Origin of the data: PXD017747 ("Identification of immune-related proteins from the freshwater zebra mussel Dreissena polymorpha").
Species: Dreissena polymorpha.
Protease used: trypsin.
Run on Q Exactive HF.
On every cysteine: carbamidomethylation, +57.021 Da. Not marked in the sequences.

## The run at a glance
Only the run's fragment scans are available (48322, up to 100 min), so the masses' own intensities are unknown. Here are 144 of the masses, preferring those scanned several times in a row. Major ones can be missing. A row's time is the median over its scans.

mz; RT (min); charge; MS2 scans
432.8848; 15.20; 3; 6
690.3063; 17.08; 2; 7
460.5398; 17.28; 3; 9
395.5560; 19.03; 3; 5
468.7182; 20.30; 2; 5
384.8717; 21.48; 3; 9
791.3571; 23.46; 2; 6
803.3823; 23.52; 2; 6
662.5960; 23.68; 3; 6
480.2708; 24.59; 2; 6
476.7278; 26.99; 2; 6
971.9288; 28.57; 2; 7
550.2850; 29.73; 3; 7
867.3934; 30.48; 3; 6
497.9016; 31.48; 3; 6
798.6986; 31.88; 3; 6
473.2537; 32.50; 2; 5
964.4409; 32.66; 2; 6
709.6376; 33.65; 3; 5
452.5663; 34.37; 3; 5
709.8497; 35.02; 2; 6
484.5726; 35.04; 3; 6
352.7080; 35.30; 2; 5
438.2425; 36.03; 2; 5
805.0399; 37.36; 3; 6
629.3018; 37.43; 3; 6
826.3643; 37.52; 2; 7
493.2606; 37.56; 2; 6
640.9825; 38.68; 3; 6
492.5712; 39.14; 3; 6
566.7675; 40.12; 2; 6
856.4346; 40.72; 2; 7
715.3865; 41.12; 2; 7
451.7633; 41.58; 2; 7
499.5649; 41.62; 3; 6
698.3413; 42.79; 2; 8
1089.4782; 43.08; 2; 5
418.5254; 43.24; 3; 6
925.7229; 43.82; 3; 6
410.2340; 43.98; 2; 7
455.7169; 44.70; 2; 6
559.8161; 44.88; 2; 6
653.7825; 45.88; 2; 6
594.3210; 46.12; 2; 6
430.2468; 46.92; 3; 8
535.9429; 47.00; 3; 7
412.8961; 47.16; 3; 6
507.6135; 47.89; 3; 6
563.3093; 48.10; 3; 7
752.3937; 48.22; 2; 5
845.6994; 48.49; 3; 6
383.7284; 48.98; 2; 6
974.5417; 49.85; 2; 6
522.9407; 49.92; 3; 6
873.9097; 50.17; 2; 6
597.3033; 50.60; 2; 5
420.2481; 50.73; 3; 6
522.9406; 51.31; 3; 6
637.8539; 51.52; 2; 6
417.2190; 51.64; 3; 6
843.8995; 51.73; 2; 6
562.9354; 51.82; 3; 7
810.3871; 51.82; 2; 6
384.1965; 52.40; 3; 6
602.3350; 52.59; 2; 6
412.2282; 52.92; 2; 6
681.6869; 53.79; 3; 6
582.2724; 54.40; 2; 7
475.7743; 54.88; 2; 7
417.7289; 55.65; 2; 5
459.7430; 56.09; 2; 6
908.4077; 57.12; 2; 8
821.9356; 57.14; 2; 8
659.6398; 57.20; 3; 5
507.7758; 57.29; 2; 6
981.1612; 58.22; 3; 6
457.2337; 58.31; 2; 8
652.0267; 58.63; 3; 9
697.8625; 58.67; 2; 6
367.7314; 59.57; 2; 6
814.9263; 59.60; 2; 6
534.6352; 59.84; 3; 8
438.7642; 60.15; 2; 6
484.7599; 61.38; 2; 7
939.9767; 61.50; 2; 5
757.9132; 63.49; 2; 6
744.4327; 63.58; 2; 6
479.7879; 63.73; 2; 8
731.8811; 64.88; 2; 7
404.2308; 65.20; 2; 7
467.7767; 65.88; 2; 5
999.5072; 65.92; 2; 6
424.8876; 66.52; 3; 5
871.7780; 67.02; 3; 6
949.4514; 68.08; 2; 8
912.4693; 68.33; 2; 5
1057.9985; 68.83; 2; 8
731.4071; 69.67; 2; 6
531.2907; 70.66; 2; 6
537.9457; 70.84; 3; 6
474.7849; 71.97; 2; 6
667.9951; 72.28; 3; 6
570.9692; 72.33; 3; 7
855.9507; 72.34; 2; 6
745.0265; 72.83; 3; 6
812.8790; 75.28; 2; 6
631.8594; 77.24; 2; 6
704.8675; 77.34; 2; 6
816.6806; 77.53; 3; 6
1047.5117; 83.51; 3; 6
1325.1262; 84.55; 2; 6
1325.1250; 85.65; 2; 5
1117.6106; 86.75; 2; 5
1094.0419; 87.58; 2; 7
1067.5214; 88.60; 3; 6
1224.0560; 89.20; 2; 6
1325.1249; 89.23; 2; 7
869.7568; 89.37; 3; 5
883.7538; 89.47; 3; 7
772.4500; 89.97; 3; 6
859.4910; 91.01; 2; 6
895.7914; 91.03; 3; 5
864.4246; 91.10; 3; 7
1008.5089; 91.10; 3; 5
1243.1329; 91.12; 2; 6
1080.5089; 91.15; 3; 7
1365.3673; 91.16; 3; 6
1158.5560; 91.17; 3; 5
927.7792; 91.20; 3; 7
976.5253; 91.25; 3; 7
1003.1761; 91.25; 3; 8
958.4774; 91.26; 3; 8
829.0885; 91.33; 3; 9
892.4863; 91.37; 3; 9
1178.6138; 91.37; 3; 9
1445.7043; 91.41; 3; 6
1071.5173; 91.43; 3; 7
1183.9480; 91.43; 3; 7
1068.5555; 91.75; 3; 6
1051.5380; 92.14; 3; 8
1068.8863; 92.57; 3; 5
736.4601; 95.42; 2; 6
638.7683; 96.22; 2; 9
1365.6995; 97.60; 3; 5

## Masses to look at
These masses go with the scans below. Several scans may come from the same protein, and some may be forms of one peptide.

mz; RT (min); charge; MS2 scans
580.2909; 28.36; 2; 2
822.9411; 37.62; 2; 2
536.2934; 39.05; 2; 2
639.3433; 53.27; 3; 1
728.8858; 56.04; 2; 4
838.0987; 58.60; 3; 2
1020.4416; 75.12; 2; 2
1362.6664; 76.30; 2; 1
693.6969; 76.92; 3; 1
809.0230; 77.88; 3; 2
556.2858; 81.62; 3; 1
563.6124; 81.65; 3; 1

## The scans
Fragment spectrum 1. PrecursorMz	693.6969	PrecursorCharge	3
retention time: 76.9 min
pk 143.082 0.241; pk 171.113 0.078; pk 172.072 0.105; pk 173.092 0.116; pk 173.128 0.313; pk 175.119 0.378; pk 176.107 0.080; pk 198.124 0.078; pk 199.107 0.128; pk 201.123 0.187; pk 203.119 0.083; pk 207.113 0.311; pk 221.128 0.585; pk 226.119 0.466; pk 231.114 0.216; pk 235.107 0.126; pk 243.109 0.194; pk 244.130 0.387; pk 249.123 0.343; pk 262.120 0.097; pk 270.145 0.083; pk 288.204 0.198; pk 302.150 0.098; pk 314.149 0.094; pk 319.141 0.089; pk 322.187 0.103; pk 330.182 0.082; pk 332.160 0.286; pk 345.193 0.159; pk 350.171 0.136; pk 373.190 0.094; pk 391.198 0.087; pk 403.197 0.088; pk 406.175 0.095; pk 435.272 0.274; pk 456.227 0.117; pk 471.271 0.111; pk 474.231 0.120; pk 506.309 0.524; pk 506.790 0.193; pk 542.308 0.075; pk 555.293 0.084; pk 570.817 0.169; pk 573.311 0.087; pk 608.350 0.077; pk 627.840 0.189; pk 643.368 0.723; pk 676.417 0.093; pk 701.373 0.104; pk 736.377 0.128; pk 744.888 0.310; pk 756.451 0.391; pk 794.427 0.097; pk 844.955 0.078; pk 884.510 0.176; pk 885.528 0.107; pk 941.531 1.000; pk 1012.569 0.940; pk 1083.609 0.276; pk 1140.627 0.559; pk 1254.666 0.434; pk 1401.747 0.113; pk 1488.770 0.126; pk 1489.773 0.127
ID: AATFTVSFNGAAGQLHAFIR
Reliability: 99%
Protein: Filamin-A (DPMN_032751, A0A9D4RKE0)
Explained peaks: {"b2": 143.082, "int NG": 172.072, "int AT": 173.092, "int TV-CO": 173.128, "y1": 175.119, "int TV": 201.123, "int SF-CO": 207.113, "int TF-CO": 221.128, "b3-H2O": 226.119, "int TF-H2O": 231.114, "int SF": 235.107, "int NGA": 243.109, "b3": 244.130, "int TF": 249.123, "int FN": 262.120, "y2": 288.204, "int NGAA": 314.149, "int FNG": 319.141, "y5(2+)": 322.187, "int TFT-H2O": 332.160, "int TFT": 350.171, "b4-H2O": 373.190, "b4": 391.198, "int SFNG": 406.175, "y3": 435.272, "y8(2+)": 471.271, "b5-H2O": 474.231, "y4": 506.309, "y9(2+)": 506.790, "y10(2+)": 542.308, "y11(2+)": 570.817, "y12(2+)": 627.840, "y5": 643.368, "y13(2+)": 701.373, "y14-NH3(2+)": 736.377, "y14(2+)": 744.888, "y6": 756.451, "y15(2+)": 794.427, "y16(2+)": 844.955, "y7": 884.510, "y8": 941.531, "y9": 1012.569, "y10": 1083.609, "y11": 1140.627, "y12": 1254.666, "y13": 1401.747, "y14": 1488.770, "y14 isotope": 1489.773}

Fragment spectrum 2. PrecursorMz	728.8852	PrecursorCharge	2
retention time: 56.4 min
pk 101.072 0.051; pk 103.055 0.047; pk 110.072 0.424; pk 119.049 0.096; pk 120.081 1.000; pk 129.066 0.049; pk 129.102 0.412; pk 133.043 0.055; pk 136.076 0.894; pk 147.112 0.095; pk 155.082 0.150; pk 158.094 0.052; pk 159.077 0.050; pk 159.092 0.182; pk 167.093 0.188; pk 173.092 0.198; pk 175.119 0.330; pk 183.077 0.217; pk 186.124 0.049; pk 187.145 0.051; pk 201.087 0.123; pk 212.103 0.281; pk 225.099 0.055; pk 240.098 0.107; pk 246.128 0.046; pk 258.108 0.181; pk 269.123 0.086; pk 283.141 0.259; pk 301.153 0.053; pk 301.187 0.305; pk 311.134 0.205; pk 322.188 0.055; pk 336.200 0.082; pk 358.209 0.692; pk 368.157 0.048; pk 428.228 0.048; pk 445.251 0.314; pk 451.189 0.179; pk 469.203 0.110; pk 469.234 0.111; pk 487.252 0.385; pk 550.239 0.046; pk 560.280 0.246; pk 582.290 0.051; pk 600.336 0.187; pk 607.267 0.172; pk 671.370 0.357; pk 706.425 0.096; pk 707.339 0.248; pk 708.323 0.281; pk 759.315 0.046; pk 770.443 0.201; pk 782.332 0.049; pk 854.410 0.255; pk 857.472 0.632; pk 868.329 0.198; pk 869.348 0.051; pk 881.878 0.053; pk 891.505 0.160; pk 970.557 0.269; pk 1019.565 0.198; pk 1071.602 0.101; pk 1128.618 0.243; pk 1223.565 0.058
ID: EAGAGTLSVAIEGPGK
Reliability: 99%
Protein: Filamin-A (DPMN_032751, A0A9D4RKE0)
Explained peaks: {"y1-H2O": 129.102, "y1": 147.112, "a2": 173.092, "b2-H2O": 183.077, "y2-H2O": 186.124, "b2": 201.087, "int GPG": 212.103, "b3-H2O": 240.098, "b3": 258.108, "y3": 301.187, "b4-H2O": 311.134, "y4": 358.209, "b5-H2O": 368.157, "b6-H2O": 469.203, "y5-H2O": 469.234, "y5": 487.252, "b7-H2O": 582.290, "y6": 600.336, "y7": 671.370, "y8": 770.443, "y9": 857.472, "y10": 970.557, "y11": 1071.602, "y12": 1128.618}

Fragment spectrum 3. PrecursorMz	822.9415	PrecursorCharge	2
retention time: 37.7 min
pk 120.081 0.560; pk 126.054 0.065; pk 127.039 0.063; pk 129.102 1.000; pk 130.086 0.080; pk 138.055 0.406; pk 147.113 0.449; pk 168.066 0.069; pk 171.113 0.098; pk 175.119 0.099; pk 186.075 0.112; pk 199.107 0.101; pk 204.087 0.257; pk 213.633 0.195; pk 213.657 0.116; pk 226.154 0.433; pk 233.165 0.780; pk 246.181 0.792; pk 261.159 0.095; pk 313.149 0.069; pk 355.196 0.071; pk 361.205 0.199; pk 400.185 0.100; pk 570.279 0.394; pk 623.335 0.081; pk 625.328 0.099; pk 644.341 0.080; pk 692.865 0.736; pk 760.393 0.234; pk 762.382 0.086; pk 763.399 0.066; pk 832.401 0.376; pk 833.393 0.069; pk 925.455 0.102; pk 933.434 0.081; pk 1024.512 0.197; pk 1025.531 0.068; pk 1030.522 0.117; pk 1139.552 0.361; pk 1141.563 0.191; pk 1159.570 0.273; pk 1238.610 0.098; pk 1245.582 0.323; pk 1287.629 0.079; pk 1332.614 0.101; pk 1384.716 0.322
ID: FIPKENGVHYVDVK
Reliability: 99%
Protein: Filamin-A (DPMN_032751, A0A9D4RKE0)
Explained peaks: {"F immonium": 120.081, "y1-H2O": 129.102, "y1-NH3": 130.086, "y1": 147.113, "int PK": 226.154, "a2": 233.165, "y2": 246.181, "b2": 261.159, "int PKE": 355.196, "y3": 361.205, "y5": 623.335, "int PKENGV": 625.328, "y11(2+)": 644.341, "y12(2+)": 692.865, "y6": 760.393, "y9": 1030.522, "y10-H2O": 1141.563, "y10": 1159.570, "y12": 1384.716}
Another precursor seems to contribute: TPNSPTNTPLECASR [z=2] - y1 175.119, b2 199.107, b3 313.149, y7 832.401, y11 1245.582, y12 1332.614

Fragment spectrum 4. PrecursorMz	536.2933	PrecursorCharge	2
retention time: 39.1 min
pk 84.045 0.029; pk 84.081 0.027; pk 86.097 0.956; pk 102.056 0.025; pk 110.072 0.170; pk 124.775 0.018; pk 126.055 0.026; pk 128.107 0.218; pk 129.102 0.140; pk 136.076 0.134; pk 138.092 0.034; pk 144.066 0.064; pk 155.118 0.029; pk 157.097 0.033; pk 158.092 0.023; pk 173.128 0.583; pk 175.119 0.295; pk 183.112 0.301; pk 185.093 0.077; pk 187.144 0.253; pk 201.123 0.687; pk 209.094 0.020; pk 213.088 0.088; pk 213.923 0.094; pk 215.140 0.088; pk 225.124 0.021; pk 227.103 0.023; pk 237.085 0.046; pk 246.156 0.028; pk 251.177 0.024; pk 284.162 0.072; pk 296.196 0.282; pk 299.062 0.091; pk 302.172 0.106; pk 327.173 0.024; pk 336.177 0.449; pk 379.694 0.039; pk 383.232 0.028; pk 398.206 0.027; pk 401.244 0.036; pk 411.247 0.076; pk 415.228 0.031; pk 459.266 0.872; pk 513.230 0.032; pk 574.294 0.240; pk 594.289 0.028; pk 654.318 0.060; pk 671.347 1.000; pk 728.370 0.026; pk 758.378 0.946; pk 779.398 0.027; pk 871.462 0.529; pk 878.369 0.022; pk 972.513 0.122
ID: VTISPDGGVAR
Reliability: 99%
Protein: Filamin-A (DPMN_032751, A0A9D4RKE0)
Explained peaks: {"L/I immonium": 86.097, "int GV-CO": 129.102, "int GV": 157.097, "y1-NH3": 158.092, "a2": 173.128, "y1": 175.119, "b2-H2O": 183.112, "int SP": 185.093, "int TI-CO": 187.144, "b2": 201.123, "int PD": 213.088, "int TI": 215.140, "y2": 246.156, "int TIS-H2O": 284.162, "b3-H2O": 296.196, "int TIS": 302.172, "y7-H2O(2+)": 327.173, "y7(2+)": 336.177, "y8(2+)": 379.694, "b4-H2O": 383.232, "b4": 401.244, "y5": 459.266, "y6": 574.294, "y7-NH3": 654.318, "y7": 671.347, "y8": 758.378, "y9": 871.462, "y10": 972.513}

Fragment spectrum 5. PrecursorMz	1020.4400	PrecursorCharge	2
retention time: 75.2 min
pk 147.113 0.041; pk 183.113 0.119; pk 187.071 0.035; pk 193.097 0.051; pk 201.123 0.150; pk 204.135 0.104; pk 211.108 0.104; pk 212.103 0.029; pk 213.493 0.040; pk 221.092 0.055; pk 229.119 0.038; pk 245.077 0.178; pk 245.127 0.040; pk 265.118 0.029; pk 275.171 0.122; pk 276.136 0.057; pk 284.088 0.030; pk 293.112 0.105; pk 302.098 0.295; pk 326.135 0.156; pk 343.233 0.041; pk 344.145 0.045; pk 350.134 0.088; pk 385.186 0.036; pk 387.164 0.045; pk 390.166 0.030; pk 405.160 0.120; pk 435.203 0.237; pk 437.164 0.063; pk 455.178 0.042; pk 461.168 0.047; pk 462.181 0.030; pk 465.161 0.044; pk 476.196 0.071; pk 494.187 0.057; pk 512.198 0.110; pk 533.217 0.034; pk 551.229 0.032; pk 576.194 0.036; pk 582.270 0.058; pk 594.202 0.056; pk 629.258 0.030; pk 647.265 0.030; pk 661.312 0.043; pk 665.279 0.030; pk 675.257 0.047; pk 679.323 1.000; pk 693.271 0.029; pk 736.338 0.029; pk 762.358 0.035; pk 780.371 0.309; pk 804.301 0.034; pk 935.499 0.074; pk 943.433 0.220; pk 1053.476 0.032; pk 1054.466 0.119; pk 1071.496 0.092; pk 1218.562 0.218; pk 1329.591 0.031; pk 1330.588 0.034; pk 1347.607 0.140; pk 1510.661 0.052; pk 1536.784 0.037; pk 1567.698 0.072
ID: EVDEGYEFQYTPFCAGK
Reliability: 99%
Protein: Filamin-A (DPMN_032751, A0A9D4RKE0)
Explained peaks: {"y1": 147.113, "int EG": 187.071, "int GY-CO": 193.097, "a2": 201.123, "y2": 204.135, "b2-H2O": 211.108, "int GY": 221.092, "b2": 229.119, "int DE": 245.077, "int PF": 245.127, "int YT": 265.118, "y3": 275.171, "int FQ": 276.136, "int DEG-H2O": 284.088, "int YE": 293.112, "int DEG": 302.098, "b3-H2O": 326.135, "b3": 344.145, "int EGY": 350.134, "int PFC": 405.160, "y4": 435.203, "b4-H2O": 455.178, "int DEGY": 465.161, "int PFCA": 476.196, "b5-H2O": 512.198, "int PFCAG": 533.217, "y5": 582.270, "a6": 665.279, "b6-H2O": 675.257, "y6": 679.323, "b6": 693.271, "y7-H2O": 762.358, "y7": 780.371, "b7-H2O": 804.301, "y8": 943.433, "y9-H2O": 1053.476, "y9-NH3": 1054.466, "y9": 1071.496, "y10": 1218.562, "y11-H2O": 1329.591, "y11-NH3": 1330.588, "y11": 1347.607, "y12": 1510.661, "y13": 1567.698}

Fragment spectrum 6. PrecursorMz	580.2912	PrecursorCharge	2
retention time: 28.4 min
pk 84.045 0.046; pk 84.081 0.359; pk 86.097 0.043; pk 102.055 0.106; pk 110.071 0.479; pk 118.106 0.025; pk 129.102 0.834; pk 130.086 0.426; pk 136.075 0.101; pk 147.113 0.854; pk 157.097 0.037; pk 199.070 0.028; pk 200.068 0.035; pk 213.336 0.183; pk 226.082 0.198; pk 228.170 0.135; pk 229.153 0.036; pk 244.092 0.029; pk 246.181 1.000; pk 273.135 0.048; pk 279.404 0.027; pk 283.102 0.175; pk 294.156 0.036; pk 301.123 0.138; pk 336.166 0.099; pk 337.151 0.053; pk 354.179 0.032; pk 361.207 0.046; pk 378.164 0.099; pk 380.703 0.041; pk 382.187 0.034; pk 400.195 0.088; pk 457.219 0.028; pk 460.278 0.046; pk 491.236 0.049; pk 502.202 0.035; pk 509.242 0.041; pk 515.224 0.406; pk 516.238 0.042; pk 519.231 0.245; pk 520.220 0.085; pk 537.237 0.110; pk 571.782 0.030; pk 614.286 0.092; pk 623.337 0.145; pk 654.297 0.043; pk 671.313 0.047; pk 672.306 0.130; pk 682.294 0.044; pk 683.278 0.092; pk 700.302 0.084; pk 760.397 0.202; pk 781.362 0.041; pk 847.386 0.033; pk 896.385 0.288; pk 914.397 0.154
Compared with scan 3, the neutral mass is about 485.30 Da lighter. The peaks in common include that scan's y1, y2, y3, y5 and y6.
ID: ENGVHYVDVK
Reliability: 99%
Protein: Filamin-A (DPMN_032751, A0A9D4RKE0)
Explained peaks: {"E-H2O immonium": 84.045, "K-NH3 immonium": 84.081, "a1": 102.055, "H immonium": 110.071, "y1-H2O": 129.102, "y1-NH3": 130.086, "Y immonium": 136.075, "y1": 147.113, "int GV": 157.097, "b2-H2O": 226.082, "y2-H2O": 228.170, "y2-NH3": 229.153, "b2": 244.092, "y2": 246.181, "b3-H2O": 283.102, "int GVH": 294.156, "y3": 361.207, "int YVD": 378.164, "y6(2+)": 380.703, "int VHY": 400.195, "int GVHY": 457.219, "y4": 460.278, "a5": 509.242, "int HYVD": 515.224, "b5-H2O": 519.231, "b5": 537.237, "precursor-NH3(2+)": 571.782, "y5": 623.337, "a6": 672.306, "b6-H2O": 682.294, "b6-NH3": 683.278, "b6": 700.302, "y6": 760.397, "b7-H2O": 781.362, "b8-H2O": 896.385, "b8": 914.397}

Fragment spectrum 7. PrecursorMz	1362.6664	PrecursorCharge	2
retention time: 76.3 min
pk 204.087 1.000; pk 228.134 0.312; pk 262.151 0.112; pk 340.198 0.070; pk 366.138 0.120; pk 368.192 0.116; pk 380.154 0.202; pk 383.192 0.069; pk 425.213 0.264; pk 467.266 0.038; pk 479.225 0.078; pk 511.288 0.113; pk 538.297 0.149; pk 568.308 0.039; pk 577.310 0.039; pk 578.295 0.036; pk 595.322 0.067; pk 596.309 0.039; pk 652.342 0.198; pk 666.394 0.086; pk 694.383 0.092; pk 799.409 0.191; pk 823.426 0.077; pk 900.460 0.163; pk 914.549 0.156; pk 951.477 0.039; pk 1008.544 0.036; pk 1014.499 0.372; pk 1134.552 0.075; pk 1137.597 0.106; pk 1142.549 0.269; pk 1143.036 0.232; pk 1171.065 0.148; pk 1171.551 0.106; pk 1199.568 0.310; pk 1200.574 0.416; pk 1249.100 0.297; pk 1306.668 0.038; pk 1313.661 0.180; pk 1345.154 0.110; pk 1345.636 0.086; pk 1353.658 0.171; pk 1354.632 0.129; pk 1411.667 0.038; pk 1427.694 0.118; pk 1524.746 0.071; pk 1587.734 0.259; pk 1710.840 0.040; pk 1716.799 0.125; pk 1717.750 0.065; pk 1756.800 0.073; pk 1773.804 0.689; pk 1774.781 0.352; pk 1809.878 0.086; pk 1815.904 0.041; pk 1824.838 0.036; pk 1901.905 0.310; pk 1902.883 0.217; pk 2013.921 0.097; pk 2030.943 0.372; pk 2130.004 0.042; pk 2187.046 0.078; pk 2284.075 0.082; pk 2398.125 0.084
ID: VQVGGPGVEKGECNLWNTFNIYSR
Reliability: 99%
Protein: Filamin-A (DPMN_032751, A0A9D4RKE0)
Explained peaks: {"b2": 228.134, "y2": 262.151, "int PGVE": 383.192, "y3": 425.213, "int PGVEK": 511.288, "b6": 538.297, "int PGVEKG": 568.308, "b7-H2O": 577.310, "b7-NH3": 578.295, "b7": 595.322, "y5": 652.342, "a8": 666.394, "b8": 694.383, "y6": 799.409, "b9": 823.426, "y7": 900.460, "b11": 1008.544, "y8": 1014.499, "b12": 1137.597, "y19(2+)": 1142.549, "y20(2+)": 1171.065, "y21(2+)": 1199.568, "y9": 1200.574, "y22(2+)": 1249.100, "y10": 1313.661, "precursor-H2O(2+)": 1353.658, "b14": 1411.667, "y11": 1427.694, "b15": 1524.746, "y12": 1587.734, "b16": 1710.840, "y13": 1716.799, "y14-NH3": 1756.800, "y14": 1773.804, "y15": 1901.905, "y16-NH3": 2013.921, "y16": 2030.943, "y17": 2130.004, "b20": 2187.046, "y19": 2284.075, "y21": 2398.125}

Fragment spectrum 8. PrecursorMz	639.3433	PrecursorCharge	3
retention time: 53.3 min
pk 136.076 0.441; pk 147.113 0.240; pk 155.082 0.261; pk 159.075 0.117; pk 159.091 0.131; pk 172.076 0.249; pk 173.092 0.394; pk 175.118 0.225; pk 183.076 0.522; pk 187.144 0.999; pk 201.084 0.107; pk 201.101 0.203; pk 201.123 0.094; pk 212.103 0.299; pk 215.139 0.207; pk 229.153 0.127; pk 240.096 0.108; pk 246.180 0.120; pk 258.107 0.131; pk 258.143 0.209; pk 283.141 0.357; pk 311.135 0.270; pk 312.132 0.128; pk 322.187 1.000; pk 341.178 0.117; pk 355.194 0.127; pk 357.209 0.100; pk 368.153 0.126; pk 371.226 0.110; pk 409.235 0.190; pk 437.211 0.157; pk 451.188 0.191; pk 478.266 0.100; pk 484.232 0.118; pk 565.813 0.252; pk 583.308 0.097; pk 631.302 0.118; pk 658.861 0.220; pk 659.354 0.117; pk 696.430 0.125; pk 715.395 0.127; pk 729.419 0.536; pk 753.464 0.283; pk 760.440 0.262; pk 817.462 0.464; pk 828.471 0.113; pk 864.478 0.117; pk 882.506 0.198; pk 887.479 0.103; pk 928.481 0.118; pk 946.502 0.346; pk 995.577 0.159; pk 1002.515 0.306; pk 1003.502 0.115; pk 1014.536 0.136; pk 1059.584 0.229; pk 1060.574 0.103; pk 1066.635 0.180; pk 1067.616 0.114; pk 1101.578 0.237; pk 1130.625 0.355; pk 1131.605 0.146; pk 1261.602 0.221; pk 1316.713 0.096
Relative to scan 2, this peptide measures about 459.25 Da heavier. Shared peaks include that scan's b2, b3 and y1. Moved by the same mass: that scan's y3 to 760.440 (y7 here), y4 to 817.462 (y8 here), y5 to 946.502 (y9 here), y6 to 1059.584 (y10 here), y7 to 1130.625 (y11 here).
ID: EAGAGTLSVAIEGPGKAM[Oxidation]IK
Reliability: 99%
Protein: Filamin-A (DPMN_032751, A0A9D4RKE0)
Explained peaks: {"y1": 147.113, "a2": 173.092, "b2-H2O": 183.076, "b2": 201.084, "int GPG": 212.103, "b3-H2O": 240.096, "b3": 258.107, "int SVA": 258.143, "b4-H2O": 311.135, "b5-H2O": 368.153, "int LSVA": 371.226, "y8(2+)": 409.235, "y4": 478.266, "y11(2+)": 565.813, "y13(2+)": 658.861, "y14(2+)": 715.395, "y8-CH4SO": 753.464, "y7": 760.440, "y8": 817.462, "y9-CH4SO": 882.506, "y9-H2O": 928.481, "y9": 946.502, "y10": 1059.584, "y11": 1130.625, "y13": 1316.713}

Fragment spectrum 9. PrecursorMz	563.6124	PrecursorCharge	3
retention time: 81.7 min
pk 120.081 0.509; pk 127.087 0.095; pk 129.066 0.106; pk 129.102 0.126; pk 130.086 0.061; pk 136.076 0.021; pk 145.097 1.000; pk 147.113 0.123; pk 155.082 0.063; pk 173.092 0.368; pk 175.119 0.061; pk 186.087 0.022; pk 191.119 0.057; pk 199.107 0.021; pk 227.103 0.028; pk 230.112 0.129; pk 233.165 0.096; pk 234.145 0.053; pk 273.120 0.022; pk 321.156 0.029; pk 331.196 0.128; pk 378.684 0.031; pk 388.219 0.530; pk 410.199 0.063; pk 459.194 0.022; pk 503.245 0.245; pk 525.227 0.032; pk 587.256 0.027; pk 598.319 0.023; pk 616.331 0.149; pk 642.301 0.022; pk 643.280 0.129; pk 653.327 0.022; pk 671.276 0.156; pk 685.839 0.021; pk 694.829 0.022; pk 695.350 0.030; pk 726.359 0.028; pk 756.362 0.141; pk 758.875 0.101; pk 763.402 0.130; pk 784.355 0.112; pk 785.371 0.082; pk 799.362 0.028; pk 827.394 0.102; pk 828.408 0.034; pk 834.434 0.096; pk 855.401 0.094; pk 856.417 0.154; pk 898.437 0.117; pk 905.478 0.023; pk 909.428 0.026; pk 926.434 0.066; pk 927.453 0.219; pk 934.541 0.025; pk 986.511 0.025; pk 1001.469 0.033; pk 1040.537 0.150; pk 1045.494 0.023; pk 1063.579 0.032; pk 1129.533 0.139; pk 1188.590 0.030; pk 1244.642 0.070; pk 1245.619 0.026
ID: no reliable match

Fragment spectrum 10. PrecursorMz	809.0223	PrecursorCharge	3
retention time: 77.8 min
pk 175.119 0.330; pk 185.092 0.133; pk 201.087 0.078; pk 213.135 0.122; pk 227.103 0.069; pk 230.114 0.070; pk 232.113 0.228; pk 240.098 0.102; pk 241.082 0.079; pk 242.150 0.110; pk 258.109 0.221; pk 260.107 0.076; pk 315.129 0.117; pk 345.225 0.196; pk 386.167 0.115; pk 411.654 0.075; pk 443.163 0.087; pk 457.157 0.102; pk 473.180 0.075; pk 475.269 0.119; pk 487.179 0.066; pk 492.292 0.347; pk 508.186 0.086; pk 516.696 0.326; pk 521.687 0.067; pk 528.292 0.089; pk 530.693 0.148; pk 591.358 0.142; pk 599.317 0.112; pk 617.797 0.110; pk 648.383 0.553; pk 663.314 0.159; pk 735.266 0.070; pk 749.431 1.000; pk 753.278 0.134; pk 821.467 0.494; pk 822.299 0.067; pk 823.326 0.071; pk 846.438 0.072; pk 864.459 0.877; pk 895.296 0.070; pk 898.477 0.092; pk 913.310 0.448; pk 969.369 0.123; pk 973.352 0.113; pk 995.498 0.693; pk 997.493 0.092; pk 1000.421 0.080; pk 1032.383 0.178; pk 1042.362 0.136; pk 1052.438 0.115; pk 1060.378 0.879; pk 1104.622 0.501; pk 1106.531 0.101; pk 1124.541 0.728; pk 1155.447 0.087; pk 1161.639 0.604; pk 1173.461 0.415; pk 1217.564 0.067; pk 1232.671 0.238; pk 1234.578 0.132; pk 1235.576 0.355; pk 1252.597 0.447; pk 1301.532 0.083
ID: SPSGGHDDCFIQEMDTGVFGIR
Reliability: 99%
Protein: Filamin-A (DPMN_032751, A0A9D4RKE0)
Explained peaks: {"y1": 175.119, "b2": 185.092, "int QE-CO": 230.114, "int QE-H2O": 240.098, "int IQ": 242.150, "int QE": 258.109, "y3": 345.225, "b5": 386.167, "b9(2+)": 457.157, "y4-NH3": 475.269, "y4": 492.292, "b10-H2O(2+)": 521.687, "b10(2+)": 530.693, "y5": 591.358, "y11-H2O(2+)": 617.797, "y6": 648.383, "b8-H2O": 735.266, "y7": 749.431, "b8": 753.278, "y8": 864.459, "b9-H2O": 895.296, "b9": 913.310, "y9": 995.498, "a10": 1032.383, "b10-H2O": 1042.362, "b10": 1060.378, "y10-H2O": 1106.531, "y10": 1124.541, "b11-H2O": 1155.447, "b11": 1173.461, "y11-H2O": 1234.578, "y11-NH3": 1235.576, "y11": 1252.597, "b12": 1301.532}

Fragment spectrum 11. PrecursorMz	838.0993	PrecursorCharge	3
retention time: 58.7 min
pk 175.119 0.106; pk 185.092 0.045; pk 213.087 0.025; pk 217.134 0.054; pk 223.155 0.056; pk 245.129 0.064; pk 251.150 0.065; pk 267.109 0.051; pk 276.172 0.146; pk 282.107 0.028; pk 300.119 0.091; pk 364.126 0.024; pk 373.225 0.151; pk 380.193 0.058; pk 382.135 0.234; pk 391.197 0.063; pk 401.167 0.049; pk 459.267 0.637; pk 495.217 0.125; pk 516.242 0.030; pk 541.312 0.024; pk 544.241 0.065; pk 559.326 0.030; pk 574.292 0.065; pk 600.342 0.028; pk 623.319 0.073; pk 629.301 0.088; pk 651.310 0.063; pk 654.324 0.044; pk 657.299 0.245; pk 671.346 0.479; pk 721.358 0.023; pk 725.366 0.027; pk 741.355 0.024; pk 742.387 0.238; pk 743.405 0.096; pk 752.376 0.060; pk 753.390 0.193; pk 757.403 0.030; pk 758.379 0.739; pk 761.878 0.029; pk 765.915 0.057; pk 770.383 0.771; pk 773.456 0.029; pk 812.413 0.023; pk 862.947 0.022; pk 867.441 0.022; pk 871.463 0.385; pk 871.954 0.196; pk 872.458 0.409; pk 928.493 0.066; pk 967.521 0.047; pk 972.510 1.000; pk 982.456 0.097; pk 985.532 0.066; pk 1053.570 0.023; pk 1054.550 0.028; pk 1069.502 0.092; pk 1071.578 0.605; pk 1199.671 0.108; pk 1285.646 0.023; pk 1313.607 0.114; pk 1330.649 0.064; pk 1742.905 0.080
Compared with scan 4, the neutral mass is about 1440.70 Da heavier. Shared peaks include that scan's y1, y5, y6, y7, y8, y9 and y10.
ID: FKDEHIPDSPFKVTISPDGGVAR
Reliability: 99%
Protein: Filamin-A (DPMN_032751, A0A9D4RKE0)
Explained peaks: {"y1": 175.119, "int SP": 185.092, "int PD": 213.087, "int PF-CO": 217.134, "int HI-CO": 223.155, "int PF": 245.129, "int HI": 251.150, "int EH": 267.109, "b2": 276.172, "int PDS-H2O": 282.107, "int PDS": 300.119, "int DEH-H2O": 364.126, "int PFK": 373.225, "int EHI": 380.193, "int DEH": 382.135, "b3": 391.197, "y5": 459.267, "int DEHI": 495.217, "int PDSPF": 544.241, "y6": 574.292, "y12(2+)": 600.342, "a5": 629.301, "y7-NH3": 654.324, "b5": 657.299, "y7": 671.346, "b12(2+)": 721.358, "y8-NH3": 741.355, "a6": 742.387, "b6-H2O": 752.376, "y15-NH3(2+)": 757.403, "y8": 758.379, "b13-H2O(2+)": 761.878, "y15(2+)": 765.915, "b6": 770.383, "b14-H2O(2+)": 812.413, "y17-H2O(2+)": 862.947, "b7": 867.441, "y9": 871.463, "y17(2+)": 871.954, "y18(2+)": 928.493, "y10": 972.510, "b8": 982.456, "y11-H2O": 1053.570, "y11-NH3": 1054.550, "b9": 1069.502, "y11": 1071.578, "y12": 1199.671, "b11": 1313.607, "y17": 1742.905}

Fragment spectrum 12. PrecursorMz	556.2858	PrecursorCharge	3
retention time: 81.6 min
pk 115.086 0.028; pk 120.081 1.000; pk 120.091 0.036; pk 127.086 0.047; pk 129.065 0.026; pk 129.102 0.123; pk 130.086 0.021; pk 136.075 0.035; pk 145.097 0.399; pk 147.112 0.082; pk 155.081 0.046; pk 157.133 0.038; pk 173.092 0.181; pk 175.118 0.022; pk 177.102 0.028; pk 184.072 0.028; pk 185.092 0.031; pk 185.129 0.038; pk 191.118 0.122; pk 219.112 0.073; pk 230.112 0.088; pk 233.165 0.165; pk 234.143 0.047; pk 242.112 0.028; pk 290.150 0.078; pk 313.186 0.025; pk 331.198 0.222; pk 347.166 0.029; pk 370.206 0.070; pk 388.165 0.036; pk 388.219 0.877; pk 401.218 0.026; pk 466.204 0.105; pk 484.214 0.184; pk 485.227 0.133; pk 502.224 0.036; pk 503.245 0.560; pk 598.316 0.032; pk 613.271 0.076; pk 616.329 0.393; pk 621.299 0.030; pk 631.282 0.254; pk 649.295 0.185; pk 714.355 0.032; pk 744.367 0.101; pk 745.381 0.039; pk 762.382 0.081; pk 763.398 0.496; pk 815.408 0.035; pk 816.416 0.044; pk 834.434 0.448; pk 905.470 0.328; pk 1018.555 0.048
ID: TAGAGSGFLAAFIDGPSK
Reliability: 99%
Protein: Filamin-A (DPMN_032751, A0A9D4RKE0)
Explained peaks: {"F immonium": 120.081, "int AG": 129.065, "y1-H2O": 129.102, "y1-NH3": 130.086, "a2": 145.097, "y1": 147.112, "b2-H2O": 155.081, "int LA-CO": 157.133, "b2": 173.092, "int PS": 185.092, "int LA": 185.129, "int AF-CO": 191.118, "int AF": 219.112, "b3": 230.112, "y2": 234.143, "int GPS": 242.112, "int AAF": 290.150, "y3-H2O": 313.186, "y3": 331.198, "y4-H2O": 370.206, "y4": 388.219, "b7-H2O": 484.214, "b7": 502.224, "y5": 503.245, "y6-H2O": 598.316, "y6": 616.329, "a8": 621.299, "b8-H2O": 631.282, "b8": 649.295, "b9-H2O": 744.367, "y7-H2O": 745.381, "b9": 762.382, "y7": 763.398, "b10-H2O": 815.408, "y8-H2O": 816.416, "y8": 834.434, "y9": 905.470, "y10": 1018.555}

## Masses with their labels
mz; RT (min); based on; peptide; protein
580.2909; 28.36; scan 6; ENGVHYVDVK; Filamin-A (A0A9D4RKE0)
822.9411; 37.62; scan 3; FIPKENGVHYVDVK; Filamin-A (A0A9D4RKE0)
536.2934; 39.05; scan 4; VTISPDGGVAR; Filamin-A (A0A9D4RKE0)
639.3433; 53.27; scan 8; EAGAGTLSVAIEGPGKAM[Oxidation]IK; Filamin-A (A0A9D4RKE0)
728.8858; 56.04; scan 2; EAGAGTLSVAIEGPGK; Filamin-A (A0A9D4RKE0)
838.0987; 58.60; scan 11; FKDEHIPDSPFKVTISPDGGVAR; Filamin-A (A0A9D4RKE0)
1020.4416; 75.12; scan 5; EVDEGYEFQYTPFCAGK; Filamin-A (A0A9D4RKE0)
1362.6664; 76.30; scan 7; VQVGGPGVEKGECNLWNTFNIYSR; Filamin-A (A0A9D4RKE0)
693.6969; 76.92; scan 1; AATFTVSFNGAAGQLHAFIR; Filamin-A (A0A9D4RKE0)
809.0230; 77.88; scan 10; SPSGGHDDCFIQEMDTGVFGIR; Filamin-A (A0A9D4RKE0)
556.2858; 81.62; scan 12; TAGAGSGFLAAFIDGPSK; Filamin-A (A0A9D4RKE0)
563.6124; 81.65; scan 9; unassigned; -

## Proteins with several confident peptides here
- Scans 1, 2, 3, 4, 5, 6, 7, 8, 10, 11 and 12: 11 peptides of Filamin-A (DPMN_032751, A0A9D4RKE0). These scans cover residues 450-493, 520-542, 559-614, 661-678 and 685-701 of its 916 residues.